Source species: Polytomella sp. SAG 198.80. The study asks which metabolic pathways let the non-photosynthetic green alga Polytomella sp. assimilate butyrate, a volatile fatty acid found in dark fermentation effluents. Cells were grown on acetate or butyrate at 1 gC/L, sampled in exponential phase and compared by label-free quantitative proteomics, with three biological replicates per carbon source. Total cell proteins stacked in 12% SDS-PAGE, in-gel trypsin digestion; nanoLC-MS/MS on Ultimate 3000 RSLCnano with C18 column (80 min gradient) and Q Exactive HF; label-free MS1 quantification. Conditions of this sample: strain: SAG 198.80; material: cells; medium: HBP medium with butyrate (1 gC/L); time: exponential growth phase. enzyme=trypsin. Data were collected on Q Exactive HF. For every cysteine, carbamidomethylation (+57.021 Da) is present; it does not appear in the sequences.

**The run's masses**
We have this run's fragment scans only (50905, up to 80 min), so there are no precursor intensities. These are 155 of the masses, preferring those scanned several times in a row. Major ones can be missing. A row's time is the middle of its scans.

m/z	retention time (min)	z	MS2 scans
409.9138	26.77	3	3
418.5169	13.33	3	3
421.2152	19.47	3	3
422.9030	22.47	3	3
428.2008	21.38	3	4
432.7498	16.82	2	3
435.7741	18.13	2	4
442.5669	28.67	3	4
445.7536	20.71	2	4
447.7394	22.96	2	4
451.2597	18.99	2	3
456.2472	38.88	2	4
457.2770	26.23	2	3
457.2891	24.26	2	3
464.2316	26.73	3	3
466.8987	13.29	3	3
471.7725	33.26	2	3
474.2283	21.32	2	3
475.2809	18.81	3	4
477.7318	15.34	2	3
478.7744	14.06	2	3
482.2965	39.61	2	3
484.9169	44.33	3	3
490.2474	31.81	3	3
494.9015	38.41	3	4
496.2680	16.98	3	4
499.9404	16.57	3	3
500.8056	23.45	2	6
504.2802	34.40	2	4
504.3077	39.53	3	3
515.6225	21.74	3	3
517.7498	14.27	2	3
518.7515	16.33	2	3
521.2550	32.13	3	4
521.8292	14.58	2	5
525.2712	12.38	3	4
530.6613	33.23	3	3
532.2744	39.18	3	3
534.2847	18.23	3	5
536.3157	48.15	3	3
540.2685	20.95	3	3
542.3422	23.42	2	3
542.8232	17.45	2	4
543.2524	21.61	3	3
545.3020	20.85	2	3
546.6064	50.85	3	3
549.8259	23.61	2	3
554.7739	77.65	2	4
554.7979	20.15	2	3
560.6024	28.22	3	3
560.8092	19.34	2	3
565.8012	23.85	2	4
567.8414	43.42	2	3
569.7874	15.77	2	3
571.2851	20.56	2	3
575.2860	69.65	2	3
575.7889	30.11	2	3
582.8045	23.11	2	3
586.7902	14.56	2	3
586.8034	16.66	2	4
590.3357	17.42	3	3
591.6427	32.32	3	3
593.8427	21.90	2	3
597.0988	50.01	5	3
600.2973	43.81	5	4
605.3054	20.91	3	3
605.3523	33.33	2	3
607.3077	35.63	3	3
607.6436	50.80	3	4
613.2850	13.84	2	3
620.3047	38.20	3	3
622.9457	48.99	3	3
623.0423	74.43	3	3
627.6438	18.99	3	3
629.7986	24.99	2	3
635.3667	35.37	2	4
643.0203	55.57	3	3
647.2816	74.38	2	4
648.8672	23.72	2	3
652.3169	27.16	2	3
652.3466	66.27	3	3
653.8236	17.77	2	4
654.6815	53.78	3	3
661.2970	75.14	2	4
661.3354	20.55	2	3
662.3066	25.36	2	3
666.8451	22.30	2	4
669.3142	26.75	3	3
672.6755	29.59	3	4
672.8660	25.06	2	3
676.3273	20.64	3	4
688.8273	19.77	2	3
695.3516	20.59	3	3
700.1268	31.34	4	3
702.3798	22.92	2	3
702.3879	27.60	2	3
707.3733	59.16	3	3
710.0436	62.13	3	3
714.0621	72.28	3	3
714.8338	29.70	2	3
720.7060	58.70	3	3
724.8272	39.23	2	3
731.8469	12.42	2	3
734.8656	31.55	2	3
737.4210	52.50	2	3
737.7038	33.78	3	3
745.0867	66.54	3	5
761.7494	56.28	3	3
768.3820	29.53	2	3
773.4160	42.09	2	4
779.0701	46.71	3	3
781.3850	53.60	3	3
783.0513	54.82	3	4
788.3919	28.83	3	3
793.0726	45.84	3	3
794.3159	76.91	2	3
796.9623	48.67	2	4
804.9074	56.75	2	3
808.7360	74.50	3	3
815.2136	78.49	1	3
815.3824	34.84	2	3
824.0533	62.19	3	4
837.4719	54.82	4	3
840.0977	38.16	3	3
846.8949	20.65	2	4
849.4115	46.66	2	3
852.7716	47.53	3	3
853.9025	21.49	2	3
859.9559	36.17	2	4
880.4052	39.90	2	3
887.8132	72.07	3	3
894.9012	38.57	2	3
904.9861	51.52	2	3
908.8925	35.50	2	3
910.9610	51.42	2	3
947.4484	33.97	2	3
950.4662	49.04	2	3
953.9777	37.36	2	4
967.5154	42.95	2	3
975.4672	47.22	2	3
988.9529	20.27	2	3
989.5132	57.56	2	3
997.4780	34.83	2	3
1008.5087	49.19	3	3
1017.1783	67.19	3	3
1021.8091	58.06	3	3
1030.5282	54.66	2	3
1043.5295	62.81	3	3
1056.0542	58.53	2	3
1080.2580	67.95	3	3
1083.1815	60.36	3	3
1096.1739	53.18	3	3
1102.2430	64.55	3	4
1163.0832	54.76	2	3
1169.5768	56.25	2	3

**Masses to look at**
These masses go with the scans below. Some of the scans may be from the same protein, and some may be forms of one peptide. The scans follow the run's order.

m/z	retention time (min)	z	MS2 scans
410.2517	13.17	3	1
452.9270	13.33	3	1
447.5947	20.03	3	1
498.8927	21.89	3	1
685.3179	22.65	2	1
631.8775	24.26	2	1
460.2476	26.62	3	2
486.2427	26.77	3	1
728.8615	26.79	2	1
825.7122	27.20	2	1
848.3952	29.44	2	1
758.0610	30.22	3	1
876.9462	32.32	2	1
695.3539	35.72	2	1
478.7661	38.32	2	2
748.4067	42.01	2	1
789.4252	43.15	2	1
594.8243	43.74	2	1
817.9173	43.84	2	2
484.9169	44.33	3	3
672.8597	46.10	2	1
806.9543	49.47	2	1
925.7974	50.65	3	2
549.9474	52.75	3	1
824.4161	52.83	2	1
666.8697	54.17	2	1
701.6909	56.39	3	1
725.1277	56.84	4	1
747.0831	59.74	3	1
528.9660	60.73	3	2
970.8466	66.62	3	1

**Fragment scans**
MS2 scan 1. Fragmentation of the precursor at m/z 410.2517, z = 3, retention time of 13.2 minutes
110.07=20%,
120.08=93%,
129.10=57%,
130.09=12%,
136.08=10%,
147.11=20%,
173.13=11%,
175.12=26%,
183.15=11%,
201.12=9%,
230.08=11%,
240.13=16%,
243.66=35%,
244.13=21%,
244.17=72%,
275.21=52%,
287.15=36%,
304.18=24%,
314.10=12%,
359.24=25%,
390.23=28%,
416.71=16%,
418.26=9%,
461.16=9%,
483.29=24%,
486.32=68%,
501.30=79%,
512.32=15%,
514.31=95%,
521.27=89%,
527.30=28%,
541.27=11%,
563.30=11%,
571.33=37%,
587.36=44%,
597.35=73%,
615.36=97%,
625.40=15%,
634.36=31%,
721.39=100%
Peptide: FRPITIEKPK (confidence 0.99)
From: Nucleotidyl transferase domain-containing protein (PPAR00522_LOCUS9898, A0A7S0UW06, Polytomella parva)
Peak assignments:
147.11 y1
244.17 y2
501.30 y4
304.18 b2
514.31 b4
615.36 b5
129.10 y1-H2O
130.09 y1-NH3
483.29 y4-H2O
287.15 b2-NH3
597.35 b5-H2O
486.32 a4
587.36 a5
120.08 immonium F
Likely co-fragmented peptide: FNDESLMDKK [z=3] - y2 275.21, y3 390.23, y4 521.27, y5 634.36, y6 721.39

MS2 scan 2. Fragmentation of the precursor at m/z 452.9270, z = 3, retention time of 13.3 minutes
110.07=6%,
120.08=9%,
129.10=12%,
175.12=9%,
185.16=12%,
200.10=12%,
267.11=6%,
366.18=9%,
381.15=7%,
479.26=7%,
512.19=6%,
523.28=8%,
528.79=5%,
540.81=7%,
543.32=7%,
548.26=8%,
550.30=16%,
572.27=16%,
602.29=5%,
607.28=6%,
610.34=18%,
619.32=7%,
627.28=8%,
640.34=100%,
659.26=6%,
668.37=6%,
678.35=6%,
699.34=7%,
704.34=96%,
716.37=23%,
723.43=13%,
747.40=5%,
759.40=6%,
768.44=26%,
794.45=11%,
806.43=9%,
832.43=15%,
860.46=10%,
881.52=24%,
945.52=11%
Peptide: LVAQLKPADM[Oxidation]VR (confidence 0.90)
From: Large ribosomal subunit protein mL45 (PPAR00522_LOCUS14007, A0A7S0YJB0, Polytomella parva)
Peak assignments:
175.12 y1
607.28 y5
704.34 y6
832.43 y7
945.52 y8
640.34 y6-CH4SO
768.44 y7-CH4SO
881.52 y8-CH4SO
185.16 a2

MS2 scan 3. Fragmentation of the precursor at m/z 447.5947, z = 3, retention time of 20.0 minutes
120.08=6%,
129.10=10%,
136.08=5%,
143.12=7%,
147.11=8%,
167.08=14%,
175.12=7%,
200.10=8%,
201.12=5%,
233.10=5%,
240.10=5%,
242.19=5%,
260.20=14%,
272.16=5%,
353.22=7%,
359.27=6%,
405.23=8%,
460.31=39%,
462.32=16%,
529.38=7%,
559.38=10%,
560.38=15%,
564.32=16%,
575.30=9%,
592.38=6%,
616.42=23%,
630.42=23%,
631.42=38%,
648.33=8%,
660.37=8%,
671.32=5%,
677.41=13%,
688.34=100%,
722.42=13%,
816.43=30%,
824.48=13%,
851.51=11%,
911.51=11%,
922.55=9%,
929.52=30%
Against scan 2, the neutral mass is about 16.00 Da lighter. The peaks in common include scan 2's y1. Moved by the same mass: that scan's y6 to 688.34, y7 to 816.43, y8 to 929.52.
Peptide: LVAQLKPADMVR (confidence 0.90)
From: Large ribosomal subunit protein mL45 (PPAR00522_LOCUS14007, A0A7S0YJB0, Polytomella parva)
Peak assignments:
175.12 y1
405.23 y3
688.34 y6
816.43 y7
929.52 y8
671.32 y6-NH3
911.51 y8-H2O

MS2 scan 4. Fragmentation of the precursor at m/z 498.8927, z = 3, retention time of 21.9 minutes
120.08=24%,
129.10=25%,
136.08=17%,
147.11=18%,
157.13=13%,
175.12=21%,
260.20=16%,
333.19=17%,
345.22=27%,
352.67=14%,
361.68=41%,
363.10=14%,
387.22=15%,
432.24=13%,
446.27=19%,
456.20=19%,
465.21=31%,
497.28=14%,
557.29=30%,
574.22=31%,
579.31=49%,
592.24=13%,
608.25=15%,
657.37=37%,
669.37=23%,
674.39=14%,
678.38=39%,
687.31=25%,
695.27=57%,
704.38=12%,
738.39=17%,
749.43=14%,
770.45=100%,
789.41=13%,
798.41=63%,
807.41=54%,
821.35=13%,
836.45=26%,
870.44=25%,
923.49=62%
Peptide: SEGHYIISCDWK (confidence 0.99)
From: NAD-dependent epimerase/dehydratase domain-containing protein (PPAR00522_LOCUS17424, A0A7S0VEM3, Polytomella parva)
Peak assignments:
147.11 y1
333.19 y2
608.25 y4
695.27 y5
574.22 b5
687.31 b6
129.10 y1-H2O
136.08 immonium Y

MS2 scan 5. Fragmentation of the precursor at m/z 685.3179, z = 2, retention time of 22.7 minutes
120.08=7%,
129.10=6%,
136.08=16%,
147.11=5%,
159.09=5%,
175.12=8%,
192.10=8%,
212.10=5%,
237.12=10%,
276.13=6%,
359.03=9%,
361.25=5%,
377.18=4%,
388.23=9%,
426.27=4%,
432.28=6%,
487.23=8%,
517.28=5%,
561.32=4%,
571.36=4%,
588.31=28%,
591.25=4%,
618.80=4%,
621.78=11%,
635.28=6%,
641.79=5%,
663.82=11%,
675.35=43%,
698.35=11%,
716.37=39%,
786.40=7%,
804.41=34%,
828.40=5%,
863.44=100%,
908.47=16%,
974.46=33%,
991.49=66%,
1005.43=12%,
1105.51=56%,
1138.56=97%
Peptide: YTDWENEATLK (confidence 0.99)
From: Nucleotidyl transferase domain-containing protein (PPAR00522_LOCUS9898, A0A7S0UW06, Polytomella parva)
Peak assignments:
147.11 y1
361.25 y3
432.28 y4
561.32 y5
804.41 y7
1105.51 y9
129.10 y1-H2O
786.40 y7-H2O
487.23 y8-NH3++
237.12 a2
136.08 immonium Y
159.09 immonium W

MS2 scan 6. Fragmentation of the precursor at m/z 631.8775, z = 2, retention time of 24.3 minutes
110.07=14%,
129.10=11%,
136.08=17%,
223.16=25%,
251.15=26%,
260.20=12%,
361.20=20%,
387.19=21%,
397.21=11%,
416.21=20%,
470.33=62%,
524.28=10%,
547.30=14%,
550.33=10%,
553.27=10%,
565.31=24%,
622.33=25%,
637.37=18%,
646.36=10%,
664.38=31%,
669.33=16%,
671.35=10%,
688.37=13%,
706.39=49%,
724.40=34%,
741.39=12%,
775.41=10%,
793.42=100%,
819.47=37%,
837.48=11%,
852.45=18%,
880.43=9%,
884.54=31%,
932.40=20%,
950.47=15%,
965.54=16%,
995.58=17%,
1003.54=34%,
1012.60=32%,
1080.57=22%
Peptide: HLQSVVEPLLK (confidence 0.99)
From: Eukaryotic translation initiation factor 3 subunit E N-terminal domain-containing protein (PPAR00522_LOCUS4385, A0A7S0YBW3, Polytomella parva)
Peak assignments:
260.20 y2
470.33 y4
884.54 y8
1012.60 y9
251.15 b2
565.31 b5
664.38 b6
793.42 b7
397.21 b7++
1003.54 b9
129.10 y1-H2O
995.58 y9-NH3
361.20 b3-H2O
547.30 b5-H2O
646.36 b6-H2O
775.41 b7-H2O
223.16 a2
110.07 immonium H

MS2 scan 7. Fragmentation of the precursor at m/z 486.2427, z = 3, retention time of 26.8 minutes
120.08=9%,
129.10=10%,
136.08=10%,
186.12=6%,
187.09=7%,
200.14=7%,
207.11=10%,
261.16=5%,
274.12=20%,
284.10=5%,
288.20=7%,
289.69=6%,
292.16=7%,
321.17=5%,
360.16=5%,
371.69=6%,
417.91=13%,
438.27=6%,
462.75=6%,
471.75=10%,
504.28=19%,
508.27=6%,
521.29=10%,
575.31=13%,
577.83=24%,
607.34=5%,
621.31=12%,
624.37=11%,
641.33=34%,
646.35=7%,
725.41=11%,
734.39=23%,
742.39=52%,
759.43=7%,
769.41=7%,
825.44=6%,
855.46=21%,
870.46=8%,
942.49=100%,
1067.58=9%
Peptide: DWNVSLTHSELR (confidence 0.99)
From: Uncharacterized protein (PPAR00522_LOCUS16420, A0A7S0YQU5, Polytomella parva)
Peak assignments:
288.20 y2
504.28 y4
641.33 y5
321.17 y5++
742.39 y6
371.69 y6++
855.46 y7
942.49 y8
471.75 y8++
521.29 y9++
462.75 y8-H2O++
284.10 b2-H2O
274.12 a2

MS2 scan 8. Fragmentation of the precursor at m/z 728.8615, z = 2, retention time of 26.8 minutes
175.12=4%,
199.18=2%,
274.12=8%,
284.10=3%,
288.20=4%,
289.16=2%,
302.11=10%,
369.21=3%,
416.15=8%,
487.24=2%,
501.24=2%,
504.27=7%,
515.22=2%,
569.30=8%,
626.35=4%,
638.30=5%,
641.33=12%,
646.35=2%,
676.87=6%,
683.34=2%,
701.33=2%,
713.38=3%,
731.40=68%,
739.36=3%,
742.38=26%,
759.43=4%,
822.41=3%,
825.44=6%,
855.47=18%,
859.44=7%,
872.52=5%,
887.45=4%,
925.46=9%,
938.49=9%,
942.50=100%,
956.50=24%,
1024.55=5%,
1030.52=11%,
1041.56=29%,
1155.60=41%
Same neutral mass as scan 7, in a different charge state and at about the same time. The peaks in common include that scan's y2, y4, y5, y6, y7 and y8.
Peptide: DWNVSLTHSELR (confidence 0.99)
From: Uncharacterized protein (PPAR00522_LOCUS16420, A0A7S0YQU5, Polytomella parva)
Peak assignments:
175.12 y1
288.20 y2
504.27 y4
641.33 y5
742.38 y6
855.47 y7
942.50 y8
1041.56 y9
1155.60 y10
302.11 b2
416.15 b3
515.22 b4
925.46 y8-NH3
1024.55 y9-NH3
569.30 y10-H2O++
284.10 b2-H2O
274.12 a2

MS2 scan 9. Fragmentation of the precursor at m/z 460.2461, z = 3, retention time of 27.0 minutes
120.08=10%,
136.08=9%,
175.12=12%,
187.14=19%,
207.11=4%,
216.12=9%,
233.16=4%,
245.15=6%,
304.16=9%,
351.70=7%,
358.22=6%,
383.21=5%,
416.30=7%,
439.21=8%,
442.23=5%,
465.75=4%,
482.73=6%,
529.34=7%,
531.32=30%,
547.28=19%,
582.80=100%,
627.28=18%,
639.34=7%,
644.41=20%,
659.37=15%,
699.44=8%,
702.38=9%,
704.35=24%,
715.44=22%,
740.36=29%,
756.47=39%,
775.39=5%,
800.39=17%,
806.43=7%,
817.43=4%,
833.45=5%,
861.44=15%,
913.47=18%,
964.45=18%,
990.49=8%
Peptide: TLAYLDRLEER (confidence 0.99)
From: Uncharacterized protein (PPAR00522_LOCUS22304, A0A7S0VQ68, Polytomella parva)
Peak assignments:
175.12 y1
304.16 y2
351.70 y5++
465.75 y7++
547.28 y8++
582.80 y9++
639.34 y10++
833.45 b7
800.39 y6-NH3
913.47 y7-NH3
187.14 a2
136.08 immonium Y

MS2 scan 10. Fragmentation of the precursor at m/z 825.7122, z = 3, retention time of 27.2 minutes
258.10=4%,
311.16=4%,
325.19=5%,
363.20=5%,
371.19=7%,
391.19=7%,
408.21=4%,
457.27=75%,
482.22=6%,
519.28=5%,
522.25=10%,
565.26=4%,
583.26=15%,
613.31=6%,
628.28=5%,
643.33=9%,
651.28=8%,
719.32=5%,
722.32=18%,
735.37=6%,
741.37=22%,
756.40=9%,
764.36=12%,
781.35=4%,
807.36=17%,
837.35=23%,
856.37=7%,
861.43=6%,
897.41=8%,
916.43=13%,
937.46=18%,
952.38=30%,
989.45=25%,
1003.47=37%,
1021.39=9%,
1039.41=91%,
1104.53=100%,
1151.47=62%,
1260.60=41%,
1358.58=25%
Peptide: LEGALEQPVQEEISDDAENSSSK (confidence 0.90)
From: Uncharacterized protein (PPAR00522_LOCUS16420, A0A7S0YQU5, Polytomella parva)
Peak assignments:
408.21 y4
522.25 y5
722.32 y7
837.35 y8
952.38 y9
1039.41 y10
371.19 b4
613.31 b6
741.37 b7
1021.39 y10-H2O
258.10 EGA internal
325.19 QPV internal
583.26 PVQEE internal

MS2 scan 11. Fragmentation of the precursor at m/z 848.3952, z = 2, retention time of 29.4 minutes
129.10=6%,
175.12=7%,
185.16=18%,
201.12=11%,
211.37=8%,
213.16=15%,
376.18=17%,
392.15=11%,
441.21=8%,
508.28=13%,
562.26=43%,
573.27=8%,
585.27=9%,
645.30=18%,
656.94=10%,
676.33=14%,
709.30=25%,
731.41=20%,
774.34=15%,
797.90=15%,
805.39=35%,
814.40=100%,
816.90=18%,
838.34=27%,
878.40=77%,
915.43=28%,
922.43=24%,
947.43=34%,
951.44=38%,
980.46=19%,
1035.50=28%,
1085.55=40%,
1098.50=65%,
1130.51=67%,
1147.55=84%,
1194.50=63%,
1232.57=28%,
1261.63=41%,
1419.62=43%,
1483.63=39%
Peptide: VLTSTNELEM[Oxidation]WGDGK (confidence 0.99)
From: NAD-dependent epimerase/dehydratase domain-containing protein (PPAR00522_LOCUS17424, A0A7S0VEM3, Polytomella parva)
Peak assignments:
376.18 y4
562.26 y5
709.30 y6
838.34 y7
1194.50 y10
1483.63 y13
213.16 b2
129.10 y1-H2O
645.30 y6-CH4SO
774.34 y7-CH4SO
1130.51 y10-CH4SO
185.16 a2

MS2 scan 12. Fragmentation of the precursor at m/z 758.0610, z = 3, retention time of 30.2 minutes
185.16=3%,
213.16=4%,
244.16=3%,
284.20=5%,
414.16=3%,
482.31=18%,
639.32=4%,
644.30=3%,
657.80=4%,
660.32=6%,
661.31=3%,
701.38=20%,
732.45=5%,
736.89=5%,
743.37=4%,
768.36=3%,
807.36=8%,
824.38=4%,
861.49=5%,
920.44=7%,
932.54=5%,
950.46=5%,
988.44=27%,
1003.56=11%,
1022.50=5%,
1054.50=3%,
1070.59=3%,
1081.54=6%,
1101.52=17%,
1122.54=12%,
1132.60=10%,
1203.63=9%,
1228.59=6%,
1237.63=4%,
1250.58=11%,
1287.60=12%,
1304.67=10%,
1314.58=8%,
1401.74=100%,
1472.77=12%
Peptide: IVAVEGCAAPTAEAAEHLPPIR (confidence 0.99)
From: Uncharacterized protein (PPAR00522_LOCUS16420, A0A7S0YQU5, Polytomella parva)
Peak assignments:
482.31 y4
732.45 y6
861.49 y7
932.54 y8
1003.56 y9
1132.60 y10
1203.63 y11
1304.67 y12
1401.74 y13
701.38 y13++
1472.77 y14
736.89 y14++
213.16 b2
284.20 b3
950.46 b10-H2O
1122.54 b12-H2O
185.16 a2

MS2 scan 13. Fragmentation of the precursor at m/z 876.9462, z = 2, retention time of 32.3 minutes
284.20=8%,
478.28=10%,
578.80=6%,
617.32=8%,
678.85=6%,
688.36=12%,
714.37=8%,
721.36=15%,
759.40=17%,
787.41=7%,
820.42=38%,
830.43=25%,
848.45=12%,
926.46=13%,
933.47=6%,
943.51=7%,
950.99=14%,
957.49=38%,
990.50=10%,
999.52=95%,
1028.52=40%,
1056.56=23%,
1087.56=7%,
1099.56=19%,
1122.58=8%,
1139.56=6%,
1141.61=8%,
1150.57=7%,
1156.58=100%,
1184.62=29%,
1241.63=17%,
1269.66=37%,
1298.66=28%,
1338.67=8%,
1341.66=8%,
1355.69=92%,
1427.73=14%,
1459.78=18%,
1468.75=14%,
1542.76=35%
Peptide: LPDASLGAAHVQDVFGR (confidence 0.75)
Peak assignments:
478.28 y4
721.36 y6
820.42 y7
957.49 y8
1028.52 y9
1099.56 y10
1156.58 y11
578.80 y11++
1269.66 y12
678.85 y13++
1427.73 y14
714.37 y14++
1542.76 y15
933.47 b10
1139.56 y11-NH3

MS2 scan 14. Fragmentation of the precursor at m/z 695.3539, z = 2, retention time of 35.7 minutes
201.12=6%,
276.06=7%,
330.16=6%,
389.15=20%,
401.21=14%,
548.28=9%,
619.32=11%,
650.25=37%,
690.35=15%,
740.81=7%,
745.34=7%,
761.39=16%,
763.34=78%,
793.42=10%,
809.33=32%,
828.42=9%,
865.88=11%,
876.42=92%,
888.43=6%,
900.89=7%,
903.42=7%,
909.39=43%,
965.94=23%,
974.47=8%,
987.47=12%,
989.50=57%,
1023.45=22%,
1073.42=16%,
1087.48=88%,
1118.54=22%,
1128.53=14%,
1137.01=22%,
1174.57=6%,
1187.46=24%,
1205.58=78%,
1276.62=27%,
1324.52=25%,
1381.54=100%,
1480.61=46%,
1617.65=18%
Peptide: LASELLLNDMDR (confidence 0.99)
From: Eukaryotic translation initiation factor 3 subunit E N-terminal domain-containing protein (PPAR00522_LOCUS4385, A0A7S0YBW3, Polytomella parva)
Peak assignments:
650.25 y5
763.34 y6
876.42 y7
989.50 y8
1118.54 y9
1205.58 y10
1276.62 y11
330.16 SEL internal

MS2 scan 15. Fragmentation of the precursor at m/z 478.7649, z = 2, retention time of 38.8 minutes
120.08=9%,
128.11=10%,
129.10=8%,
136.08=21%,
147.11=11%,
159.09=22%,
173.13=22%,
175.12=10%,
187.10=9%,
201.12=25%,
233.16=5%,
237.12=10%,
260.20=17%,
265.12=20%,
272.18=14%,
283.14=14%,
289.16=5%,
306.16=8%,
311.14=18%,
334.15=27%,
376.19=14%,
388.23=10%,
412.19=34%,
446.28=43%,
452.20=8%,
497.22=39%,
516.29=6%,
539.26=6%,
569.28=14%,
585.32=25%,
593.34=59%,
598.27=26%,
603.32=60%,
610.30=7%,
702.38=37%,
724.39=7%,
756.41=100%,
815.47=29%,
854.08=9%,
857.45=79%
Peptide: VTYFWIK (confidence 0.99)
From: NAD-dependent epimerase/dehydratase domain-containing protein (PPAR00522_LOCUS17424, A0A7S0VEM3, Polytomella parva)
Peak assignments:
147.11 y1
260.20 y2
446.28 y3
593.34 y4
756.41 y5
857.45 y6
201.12 b2
129.10 y1-H2O
173.13 a2
237.12 TY-CO internal
265.12 TY internal
283.14 YF-CO internal
306.16 FW-CO internal
311.14 YF internal
334.15 FW internal
412.19 TYF internal
497.22 YFW internal
598.27 TYFW internal
120.08 immonium F
136.08 immonium Y
159.09 immonium W

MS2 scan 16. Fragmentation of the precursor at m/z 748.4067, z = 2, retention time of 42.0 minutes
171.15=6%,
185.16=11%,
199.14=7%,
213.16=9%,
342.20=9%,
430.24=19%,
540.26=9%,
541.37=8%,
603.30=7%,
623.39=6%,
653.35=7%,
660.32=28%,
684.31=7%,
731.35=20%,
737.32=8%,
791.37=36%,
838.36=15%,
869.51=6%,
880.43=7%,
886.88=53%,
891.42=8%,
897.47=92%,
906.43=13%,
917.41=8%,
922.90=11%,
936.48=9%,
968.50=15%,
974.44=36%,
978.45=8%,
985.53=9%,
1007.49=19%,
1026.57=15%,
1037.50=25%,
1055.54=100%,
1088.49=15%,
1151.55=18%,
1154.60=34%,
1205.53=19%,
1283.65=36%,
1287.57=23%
Peptide: LVEVSAPFLETYK (confidence 0.99)
From: Diphthine--ammonia ligase (PPAR00522_LOCUS6450, A0A7S0YD75, Polytomella parva)
Peak assignments:
540.26 y4
653.35 y5
897.47 y7
968.50 y8
1055.54 y9
1154.60 y10
1283.65 y11
213.16 b2
342.20 b3
880.43 y7-NH3
185.16 a2

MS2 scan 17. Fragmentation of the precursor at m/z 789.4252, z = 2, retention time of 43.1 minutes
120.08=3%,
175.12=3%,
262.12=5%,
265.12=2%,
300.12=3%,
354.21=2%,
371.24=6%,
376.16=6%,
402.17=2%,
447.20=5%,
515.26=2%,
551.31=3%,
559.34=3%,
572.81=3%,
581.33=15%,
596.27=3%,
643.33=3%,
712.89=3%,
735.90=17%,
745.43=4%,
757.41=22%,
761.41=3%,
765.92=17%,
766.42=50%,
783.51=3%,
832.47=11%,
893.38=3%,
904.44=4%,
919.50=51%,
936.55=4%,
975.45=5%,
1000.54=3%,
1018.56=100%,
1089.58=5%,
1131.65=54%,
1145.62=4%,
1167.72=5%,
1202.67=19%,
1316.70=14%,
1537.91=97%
Peptide: FNNAIVSSFNIPVR (confidence 0.99)
From: Heme oxygenase (PPAR00522_LOCUS3489, A0A7S0Y954, Polytomella parva)
Peak assignments:
175.12 y1
371.24 y3
745.43 y6
832.47 y7
919.50 y8
1018.56 y9
1131.65 y10
262.12 b2
376.16 b3
447.20 b4
354.21 y3-NH3
120.08 immonium F

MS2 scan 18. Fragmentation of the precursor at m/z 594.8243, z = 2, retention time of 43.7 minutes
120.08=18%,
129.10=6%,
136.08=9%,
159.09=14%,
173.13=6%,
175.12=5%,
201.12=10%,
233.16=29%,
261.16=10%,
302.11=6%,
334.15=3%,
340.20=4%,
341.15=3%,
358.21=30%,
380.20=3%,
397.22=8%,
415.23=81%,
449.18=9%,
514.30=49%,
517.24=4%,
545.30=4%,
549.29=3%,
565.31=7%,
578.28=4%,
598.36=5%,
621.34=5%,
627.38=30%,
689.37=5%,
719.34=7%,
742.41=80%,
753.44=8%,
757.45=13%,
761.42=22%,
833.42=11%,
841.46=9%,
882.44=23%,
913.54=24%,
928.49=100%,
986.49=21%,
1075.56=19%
Peptide: IFWDIVGPGGK (confidence 0.99)
From: serine C-palmitoyltransferase (PPAR00522_LOCUS22142, A0A7S0VX77, Polytomella parva)
Peak assignments:
358.21 y4
415.23 y5
514.30 y6
627.38 y7
742.41 y8
1075.56 y10
261.16 b2
928.49 b8
129.10 y1-H2O
340.20 y4-H2O
233.16 a2
302.11 WD internal
334.15 FW internal
449.18 FWD internal
120.08 immonium F
159.09 immonium W

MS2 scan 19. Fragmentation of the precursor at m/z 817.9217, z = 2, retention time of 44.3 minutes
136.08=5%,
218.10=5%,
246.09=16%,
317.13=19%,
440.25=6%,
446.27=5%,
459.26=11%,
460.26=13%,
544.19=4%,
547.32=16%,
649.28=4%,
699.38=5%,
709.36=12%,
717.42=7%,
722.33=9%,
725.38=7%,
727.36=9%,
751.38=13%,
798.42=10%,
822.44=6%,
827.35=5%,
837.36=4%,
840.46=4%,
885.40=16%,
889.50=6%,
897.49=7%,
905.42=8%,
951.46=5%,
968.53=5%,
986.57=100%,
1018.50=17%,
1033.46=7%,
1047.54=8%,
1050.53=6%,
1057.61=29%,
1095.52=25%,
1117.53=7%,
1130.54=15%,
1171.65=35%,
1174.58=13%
Peptide: DFVVGVLSEEELGNK (confidence 0.60)
From: Nucleotidyl transferase domain-containing protein (PPAR00522_LOCUS9898, A0A7S0UW06, Polytomella parva), if the peptide is right
Peak assignments:
905.42 y8
1018.50 y9
1174.58 y11

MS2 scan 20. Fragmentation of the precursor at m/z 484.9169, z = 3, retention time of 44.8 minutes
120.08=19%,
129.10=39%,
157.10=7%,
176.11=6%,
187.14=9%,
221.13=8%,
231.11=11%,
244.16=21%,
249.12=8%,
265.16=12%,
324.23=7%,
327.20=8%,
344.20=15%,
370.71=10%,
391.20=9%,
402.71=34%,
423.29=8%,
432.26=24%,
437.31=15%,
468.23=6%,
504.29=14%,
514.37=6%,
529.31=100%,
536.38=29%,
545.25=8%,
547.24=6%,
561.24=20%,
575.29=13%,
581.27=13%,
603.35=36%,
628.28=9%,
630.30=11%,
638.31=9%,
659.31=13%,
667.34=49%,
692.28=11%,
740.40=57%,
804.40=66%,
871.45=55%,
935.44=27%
Peptide: no confident match

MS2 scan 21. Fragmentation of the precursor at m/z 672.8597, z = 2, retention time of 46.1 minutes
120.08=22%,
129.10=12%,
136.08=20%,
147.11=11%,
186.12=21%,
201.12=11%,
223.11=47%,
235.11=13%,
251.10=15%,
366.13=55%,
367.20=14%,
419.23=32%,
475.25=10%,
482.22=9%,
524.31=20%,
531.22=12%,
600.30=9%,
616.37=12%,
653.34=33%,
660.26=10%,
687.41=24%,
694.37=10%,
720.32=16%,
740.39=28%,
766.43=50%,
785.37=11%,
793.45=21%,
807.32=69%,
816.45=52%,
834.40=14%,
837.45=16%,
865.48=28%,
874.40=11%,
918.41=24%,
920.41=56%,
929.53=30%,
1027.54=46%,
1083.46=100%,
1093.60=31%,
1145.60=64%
Peptide: SYDLVIETYLK with an M+1 precursor (confidence 0.99)
From: Large ribosomal subunit protein mL45 (PPAR00522_LOCUS14007, A0A7S0YJB0, Polytomella parva)
Peak assignments:
147.11 y1
524.31 y4
653.34 y5
766.43 y6
1093.60 y9
251.10 b2
366.13 b3
129.10 y1-H2O
223.11 a2
136.08 immonium Y

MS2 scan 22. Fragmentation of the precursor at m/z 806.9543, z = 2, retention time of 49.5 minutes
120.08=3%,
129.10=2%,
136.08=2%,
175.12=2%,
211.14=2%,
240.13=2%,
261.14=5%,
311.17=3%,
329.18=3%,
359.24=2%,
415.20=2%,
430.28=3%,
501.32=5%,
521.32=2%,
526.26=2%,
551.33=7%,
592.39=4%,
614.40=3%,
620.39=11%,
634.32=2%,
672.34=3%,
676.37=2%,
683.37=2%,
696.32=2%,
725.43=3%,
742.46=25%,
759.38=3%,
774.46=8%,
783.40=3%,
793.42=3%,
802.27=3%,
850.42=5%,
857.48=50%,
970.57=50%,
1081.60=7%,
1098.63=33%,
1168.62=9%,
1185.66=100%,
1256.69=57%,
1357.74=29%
Peptide: VGVTASQIDQLAAALR (confidence 0.99)
From: serine C-palmitoyltransferase (PPAR00522_LOCUS22142, A0A7S0VX77, Polytomella parva)
Peak assignments:
175.12 y1
359.24 y3
430.28 y4
501.32 y5
614.40 y6
742.46 y7
857.48 y8
970.57 y9
1098.63 y10
1185.66 y11
1256.69 y12
1357.74 y13
725.43 y7-NH3
1081.60 y10-NH3
1168.62 y11-NH3
129.10 a2
311.17 SQI-H2O internal
329.18 SQI internal

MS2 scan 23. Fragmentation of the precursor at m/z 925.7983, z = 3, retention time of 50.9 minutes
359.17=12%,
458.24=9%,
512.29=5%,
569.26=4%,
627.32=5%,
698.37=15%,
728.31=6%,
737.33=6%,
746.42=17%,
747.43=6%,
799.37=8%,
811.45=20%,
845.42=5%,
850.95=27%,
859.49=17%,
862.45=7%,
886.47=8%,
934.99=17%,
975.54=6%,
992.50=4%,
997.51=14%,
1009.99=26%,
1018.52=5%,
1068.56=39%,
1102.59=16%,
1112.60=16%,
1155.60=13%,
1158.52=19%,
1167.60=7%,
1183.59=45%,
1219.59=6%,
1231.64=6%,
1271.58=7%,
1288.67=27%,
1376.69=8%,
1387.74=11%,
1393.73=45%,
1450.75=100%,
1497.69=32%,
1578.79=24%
Peptide: GADVADDVCVGAGTVVGEGSVLSQSVIGR with an M+1 precursor (confidence 0.60)
From: Nucleotidyl transferase domain-containing protein (PPAR00522_LOCUS9898, A0A7S0UW06, Polytomella parva), if the peptide is right
Peak assignments:
746.42 y7
859.49 y8
1102.59 y11
1231.64 y12
1288.67 y13
1387.74 y14

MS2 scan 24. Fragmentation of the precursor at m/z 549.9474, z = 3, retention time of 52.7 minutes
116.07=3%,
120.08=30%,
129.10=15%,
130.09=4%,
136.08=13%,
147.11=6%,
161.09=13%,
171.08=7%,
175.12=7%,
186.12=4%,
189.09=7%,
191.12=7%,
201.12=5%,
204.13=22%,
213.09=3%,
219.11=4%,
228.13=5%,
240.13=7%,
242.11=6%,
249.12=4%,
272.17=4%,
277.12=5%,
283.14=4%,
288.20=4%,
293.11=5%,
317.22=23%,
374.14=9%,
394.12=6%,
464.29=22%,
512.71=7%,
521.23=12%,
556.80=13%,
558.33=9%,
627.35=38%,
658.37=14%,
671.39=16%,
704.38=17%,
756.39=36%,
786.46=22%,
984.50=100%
Peptide: TSAFEKDLEYFLGK (confidence 0.99)
From: Heme oxygenase (PPAR00522_LOCUS3489, A0A7S0Y954, Polytomella parva)
Peak assignments:
147.11 y1
204.13 y2
317.22 y3
464.29 y4
627.35 y5
756.39 y6
984.50 y8
556.80 y9++
189.09 b2
129.10 y1-H2O
130.09 y1-NH3
186.12 y2-H2O
171.08 b2-H2O
242.11 b3-H2O
161.09 a2
191.12 AF-CO internal
219.11 AF internal
249.12 FE-CO internal
277.12 FE internal
293.11 EY internal
521.23 DLEY internal
120.08 immonium F
136.08 immonium Y

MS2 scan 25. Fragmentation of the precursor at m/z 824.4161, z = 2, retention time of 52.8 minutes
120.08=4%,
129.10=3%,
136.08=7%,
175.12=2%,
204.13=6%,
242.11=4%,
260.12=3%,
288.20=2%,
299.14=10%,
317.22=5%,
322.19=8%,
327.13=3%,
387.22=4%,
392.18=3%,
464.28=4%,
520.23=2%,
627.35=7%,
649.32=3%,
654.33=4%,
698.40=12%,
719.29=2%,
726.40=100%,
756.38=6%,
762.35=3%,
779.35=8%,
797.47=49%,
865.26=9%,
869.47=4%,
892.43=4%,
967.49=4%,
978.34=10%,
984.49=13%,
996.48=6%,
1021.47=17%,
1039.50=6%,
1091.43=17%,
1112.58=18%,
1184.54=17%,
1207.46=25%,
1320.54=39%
The same neutral mass as scan 24, at another charge and at about the same time. Shared peaks include that scan's y2, y3, y4, y5, y6 and y8.
Peptide: TSAFEKDLEYFLGK (confidence 0.99)
From: Heme oxygenase (PPAR00522_LOCUS3489, A0A7S0Y954, Polytomella parva)
Peak assignments:
204.13 y2
317.22 y3
464.28 y4
627.35 y5
756.38 y6
869.47 y7
984.49 y8
1112.58 y9
260.12 b3
779.35 b7
892.43 b8
1021.47 b9
1184.54 b10
129.10 y1-H2O
967.49 y8-NH3
242.11 b3-H2O
520.23 FEKD internal
120.08 immonium F
136.08 immonium Y

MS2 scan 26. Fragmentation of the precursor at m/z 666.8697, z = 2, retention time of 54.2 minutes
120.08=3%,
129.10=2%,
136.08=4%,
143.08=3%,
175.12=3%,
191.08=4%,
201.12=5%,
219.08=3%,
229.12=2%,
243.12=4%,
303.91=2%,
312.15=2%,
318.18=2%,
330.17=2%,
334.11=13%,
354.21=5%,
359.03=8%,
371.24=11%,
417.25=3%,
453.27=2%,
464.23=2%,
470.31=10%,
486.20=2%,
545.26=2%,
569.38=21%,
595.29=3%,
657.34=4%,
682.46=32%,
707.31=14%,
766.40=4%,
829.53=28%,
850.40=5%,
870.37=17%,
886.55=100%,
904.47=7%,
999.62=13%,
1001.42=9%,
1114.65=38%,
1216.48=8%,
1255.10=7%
Peptide: SMDLGFLVVPVR (confidence 0.99)
From: serine C-palmitoyltransferase (PPAR00522_LOCUS22142, A0A7S0VX77, Polytomella parva)
Peak assignments:
175.12 y1
371.24 y3
470.31 y4
569.38 y5
682.46 y6
829.53 y7
886.55 y8
1114.65 y10
219.08 b2
334.11 b3
354.21 y3-NH3
486.20 b5-H2O
191.08 a2
318.18 LGF internal
417.25 GFLV internal
120.08 immonium F
Likely co-fragmented peptide: DLTLNGAVSQMYNEMASR [z=3] - b2 229.12, b3 330.17, y4 464.23, y6 707.31, y7 870.37, y8 1001.42

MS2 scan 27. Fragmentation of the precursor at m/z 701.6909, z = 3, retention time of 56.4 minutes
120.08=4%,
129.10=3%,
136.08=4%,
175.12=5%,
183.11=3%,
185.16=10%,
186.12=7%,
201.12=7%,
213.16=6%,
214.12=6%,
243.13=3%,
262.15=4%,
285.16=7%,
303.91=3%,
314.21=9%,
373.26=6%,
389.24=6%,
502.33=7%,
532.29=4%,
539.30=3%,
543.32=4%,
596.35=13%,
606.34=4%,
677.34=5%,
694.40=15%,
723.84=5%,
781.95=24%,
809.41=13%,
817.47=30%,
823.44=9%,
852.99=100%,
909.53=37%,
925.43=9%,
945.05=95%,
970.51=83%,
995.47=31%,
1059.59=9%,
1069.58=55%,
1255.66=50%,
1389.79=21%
Peptide: VLEVEDYWVFERPFFK (confidence 0.90)
From: Large ribosomal subunit protein mL45 (PPAR00522_LOCUS14007, A0A7S0YJB0, Polytomella parva)
Peak assignments:
694.40 y5
823.44 y6
970.51 y7
1069.58 y8
1255.66 y9
213.16 b2
129.10 y1-H2O
185.16 a2
314.21 a3
532.29 VFER internal
120.08 immonium F
136.08 immonium Y

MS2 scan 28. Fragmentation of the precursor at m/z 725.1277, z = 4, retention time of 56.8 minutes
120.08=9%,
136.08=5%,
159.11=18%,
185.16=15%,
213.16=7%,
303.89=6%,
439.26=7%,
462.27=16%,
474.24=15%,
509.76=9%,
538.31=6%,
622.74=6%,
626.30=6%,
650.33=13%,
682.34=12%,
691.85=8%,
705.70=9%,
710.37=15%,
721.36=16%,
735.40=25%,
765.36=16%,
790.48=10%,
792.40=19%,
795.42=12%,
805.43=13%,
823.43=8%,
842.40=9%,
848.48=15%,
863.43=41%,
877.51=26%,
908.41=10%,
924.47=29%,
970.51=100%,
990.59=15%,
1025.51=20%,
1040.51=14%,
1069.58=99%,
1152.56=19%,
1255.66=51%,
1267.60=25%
Relative to scan 27, the neutral mass is about 794.43 Da heavier. Shared peaks include scan 27's y7, y8 and y9.
Peptide: LVAGDPNKVLEVEDYWVFERPFFK (confidence 0.90)
From: Large ribosomal subunit protein mL45 (PPAR00522_LOCUS14007, A0A7S0YJB0, Polytomella parva)
Peak assignments:
538.31 y4
970.51 y7
1069.58 y8
1255.66 y9
213.16 b2
805.43 y6-H2O
185.16 a2
439.26 PNKV internal
120.08 immonium F
136.08 immonium Y

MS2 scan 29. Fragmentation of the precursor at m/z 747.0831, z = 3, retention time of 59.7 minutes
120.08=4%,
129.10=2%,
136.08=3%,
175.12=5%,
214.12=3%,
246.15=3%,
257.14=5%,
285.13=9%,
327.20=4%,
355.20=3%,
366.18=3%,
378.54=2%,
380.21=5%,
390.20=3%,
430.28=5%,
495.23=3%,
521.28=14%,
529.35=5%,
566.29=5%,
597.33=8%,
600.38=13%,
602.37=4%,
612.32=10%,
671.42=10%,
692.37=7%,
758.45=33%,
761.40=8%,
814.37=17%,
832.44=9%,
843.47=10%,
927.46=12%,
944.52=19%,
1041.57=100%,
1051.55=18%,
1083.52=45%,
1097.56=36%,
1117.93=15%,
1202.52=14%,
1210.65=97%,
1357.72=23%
Peptide: IVLEFPSGLIEPGESAAVAALR (confidence 0.90)
From: Nudix hydrolase domain-containing protein (PPAR00522_LOCUS17826, A0A7S0VFH7, Polytomella parva)
Peak assignments:
175.12 y1
430.28 y4
529.35 y5
600.38 y6
671.42 y7
758.45 y8
944.52 y10
1041.57 y11
521.28 y11++
602.37 b5
843.47 b8
355.20 PSGL internal
390.20 LEF internal
597.33 PSGLIE internal
120.08 immonium F

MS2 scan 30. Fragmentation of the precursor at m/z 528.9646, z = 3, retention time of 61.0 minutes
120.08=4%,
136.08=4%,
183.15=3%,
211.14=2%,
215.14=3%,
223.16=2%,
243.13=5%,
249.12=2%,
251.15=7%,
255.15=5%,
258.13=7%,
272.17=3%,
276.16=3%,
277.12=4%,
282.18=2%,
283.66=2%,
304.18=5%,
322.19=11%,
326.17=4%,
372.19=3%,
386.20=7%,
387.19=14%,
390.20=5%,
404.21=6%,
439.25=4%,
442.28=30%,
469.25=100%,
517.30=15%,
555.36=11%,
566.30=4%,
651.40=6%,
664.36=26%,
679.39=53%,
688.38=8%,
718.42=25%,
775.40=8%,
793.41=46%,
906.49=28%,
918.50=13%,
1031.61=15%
Peptide: HLAFPLLEFLQEK (confidence 0.99)
From: Eukaryotic translation initiation factor 3 subunit E N-terminal domain-containing protein (PPAR00522_LOCUS4385, A0A7S0YBW3, Polytomella parva)
Peak assignments:
276.16 y2
404.21 y3
517.30 y4
664.36 y5
793.41 y6
906.49 y7
251.15 b2
322.19 b3
469.25 b4
566.30 b5
283.66 b5++
679.39 b6
386.20 y3-H2O
387.19 y3-NH3
775.40 y6-H2O
304.18 b3-H2O
223.16 a2
183.15 PL-CO internal
211.14 PL internal
215.14 LE-CO internal
243.13 LE internal
249.12 EF-CO internal
277.12 EF internal
372.19 LEF-H2O internal
390.20 LEF internal
120.08 immonium F

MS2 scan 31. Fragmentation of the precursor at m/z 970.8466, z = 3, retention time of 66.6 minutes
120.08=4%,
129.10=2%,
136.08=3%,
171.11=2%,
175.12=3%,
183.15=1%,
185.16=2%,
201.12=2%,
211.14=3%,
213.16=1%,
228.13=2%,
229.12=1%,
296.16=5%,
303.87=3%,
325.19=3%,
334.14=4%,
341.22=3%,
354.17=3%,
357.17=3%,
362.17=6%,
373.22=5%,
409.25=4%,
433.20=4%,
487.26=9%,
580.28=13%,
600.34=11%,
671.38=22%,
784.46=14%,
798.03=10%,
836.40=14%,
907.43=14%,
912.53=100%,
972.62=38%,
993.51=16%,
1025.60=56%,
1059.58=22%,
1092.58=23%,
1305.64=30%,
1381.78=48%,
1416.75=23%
Peptide: VDFAFVDPPTLNNVEQVLGAIAINPTR (confidence 0.90)
From: Large ribosomal subunit protein mL45 (PPAR00522_LOCUS14007, A0A7S0YJB0, Polytomella parva)
Peak assignments:
175.12 y1
373.22 y3
487.26 y4
600.34 y5
671.38 y6
784.46 y7
912.53 y9
1025.60 y10
1381.78 y13
362.17 b3
433.20 b4
580.28 b5
171.11 LG internal
185.16 VL-CO internal
201.12 VE-CO internal
213.16 VL internal
228.13 LN internal
229.12 VE internal
296.16 PPT internal
325.19 INP internal
334.14 DFA internal
341.22 QVL internal
357.17 VEQ internal
409.25 PPTL internal
120.08 immonium F

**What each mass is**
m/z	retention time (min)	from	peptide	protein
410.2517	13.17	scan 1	FRPITIEKPK	Nucleotidyl transferase domain-containing protein (A0A7S0UW06)
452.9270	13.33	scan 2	LVAQLKPADM[Oxidation]VR	Large ribosomal subunit protein mL45 (A0A7S0YJB0)
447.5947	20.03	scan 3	LVAQLKPADMVR	Large ribosomal subunit protein mL45 (A0A7S0YJB0)
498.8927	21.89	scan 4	SEGHYIISCDWK	NAD-dependent epimerase/dehydratase domain-containing protein (A0A7S0VEM3)
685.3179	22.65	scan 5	YTDWENEATLK	Nucleotidyl transferase domain-containing protein (A0A7S0UW06)
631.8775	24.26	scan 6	HLQSVVEPLLK	Eukaryotic translation initiation factor 3 subunit E N-terminal domain-containing protein (A0A7S0YBW3)
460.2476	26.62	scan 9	TLAYLDRLEER	Uncharacterized protein (A0A7S0VQ68)
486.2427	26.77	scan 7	DWNVSLTHSELR	Uncharacterized protein (A0A7S0YQU5)
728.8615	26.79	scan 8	DWNVSLTHSELR	Uncharacterized protein (A0A7S0YQU5)
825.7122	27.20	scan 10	LEGALEQPVQEEISDDAENSSSK	Uncharacterized protein (A0A7S0YQU5)
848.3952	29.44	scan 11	VLTSTNELEM[Oxidation]WGDGK	NAD-dependent epimerase/dehydratase domain-containing protein (A0A7S0VEM3)
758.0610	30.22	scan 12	IVAVEGCAAPTAEAAEHLPPIR	Uncharacterized protein (A0A7S0YQU5)
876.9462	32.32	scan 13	LPDASLGAAHVQDVFGR (uncertain)	-
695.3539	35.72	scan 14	LASELLLNDMDR	Eukaryotic translation initiation factor 3 subunit E N-terminal domain-containing protein (A0A7S0YBW3)
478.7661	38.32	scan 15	VTYFWIK	NAD-dependent epimerase/dehydratase domain-containing protein (A0A7S0VEM3)
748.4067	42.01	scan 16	LVEVSAPFLETYK	Diphthine--ammonia ligase (A0A7S0YD75)
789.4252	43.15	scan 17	FNNAIVSSFNIPVR	Heme oxygenase (A0A7S0Y954)
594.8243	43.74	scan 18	IFWDIVGPGGK	serine C-palmitoyltransferase (A0A7S0VX77)
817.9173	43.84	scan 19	DFVVGVLSEEELGNK (uncertain)	Nucleotidyl transferase domain-containing protein (A0A7S0UW06), if the peptide is right
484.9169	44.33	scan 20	no label	-
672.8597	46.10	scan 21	SYDLVIETYLK with an M+1 precursor	Large ribosomal subunit protein mL45 (A0A7S0YJB0)
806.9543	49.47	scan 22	VGVTASQIDQLAAALR	serine C-palmitoyltransferase (A0A7S0VX77)
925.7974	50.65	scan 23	GADVADDVCVGAGTVVGEGSVLSQSVIGR with an M+1 precursor (uncertain)	Nucleotidyl transferase domain-containing protein (A0A7S0UW06), if the peptide is right
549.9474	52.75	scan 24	TSAFEKDLEYFLGK	Heme oxygenase (A0A7S0Y954)
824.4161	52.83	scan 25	TSAFEKDLEYFLGK	Heme oxygenase (A0A7S0Y954)
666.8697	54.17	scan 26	SMDLGFLVVPVR	serine C-palmitoyltransferase (A0A7S0VX77)
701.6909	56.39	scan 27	VLEVEDYWVFERPFFK	Large ribosomal subunit protein mL45 (A0A7S0YJB0)
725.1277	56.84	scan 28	LVAGDPNKVLEVEDYWVFERPFFK	Large ribosomal subunit protein mL45 (A0A7S0YJB0)
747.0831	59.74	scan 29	IVLEFPSGLIEPGESAAVAALR	Nudix hydrolase domain-containing protein (A0A7S0VFH7)
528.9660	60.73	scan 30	HLAFPLLEFLQEK	Eukaryotic translation initiation factor 3 subunit E N-terminal domain-containing protein (A0A7S0YBW3)
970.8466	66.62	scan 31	VDFAFVDPPTLNNVEQVLGAIAINPTR	Large ribosomal subunit protein mL45 (A0A7S0YJB0)

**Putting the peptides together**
- Scans 1 and 5: 2 peptides of Nucleotidyl transferase domain-containing protein (PPAR00522_LOCUS9898, A0A7S0UW06, Polytomella parva). These scans cover residues 31-40 and 189-199 of its 464 residues. Scans 19 and 23 may belong here too.
- Scans 2, 3, 21, 27, 28 and 31: 5 peptides of Large ribosomal subunit protein mL45 (PPAR00522_LOCUS14007, A0A7S0YJB0, Polytomella parva). These scans cover residues 88-98, 193-219, 247-270 and 285-296 of its 308 residues.
- Scans 4, 11 and 15: 3 peptides of NAD-dependent epimerase/dehydratase domain-containing protein (PPAR00522_LOCUS17424, A0A7S0VEM3, Polytomella parva). These scans cover residues 55-66, 234-248 and 342-348 of its 391 residues.
- Scans 6, 14 and 30: 3 peptides of Eukaryotic translation initiation factor 3 subunit E N-terminal domain-containing protein (PPAR00522_LOCUS4385, A0A7S0YBW3, Polytomella parva). These scans cover residues 19-31, 86-96 and 173-184 of its 186 residues.
- Scans 7, 8, 10 and 12: 3 peptides of Uncharacterized protein (PPAR00522_LOCUS16420, A0A7S0YQU5, Polytomella parva). These scans cover residues 72-94, 164-175 and 191-212 of its 310 residues.
- Scans 17, 24 and 25: 2 peptides of Heme oxygenase (PPAR00522_LOCUS3489, A0A7S0Y954, Polytomella parva). These scans cover residues 94-107 and 217-230 of its 267 residues.
- Scans 18, 22 and 26: 3 peptides of serine C-palmitoyltransferase (PPAR00522_LOCUS22142, A0A7S0VX77, Polytomella parva). These scans cover residues 39-49, 569-580 and 600-615 of its 628 residues.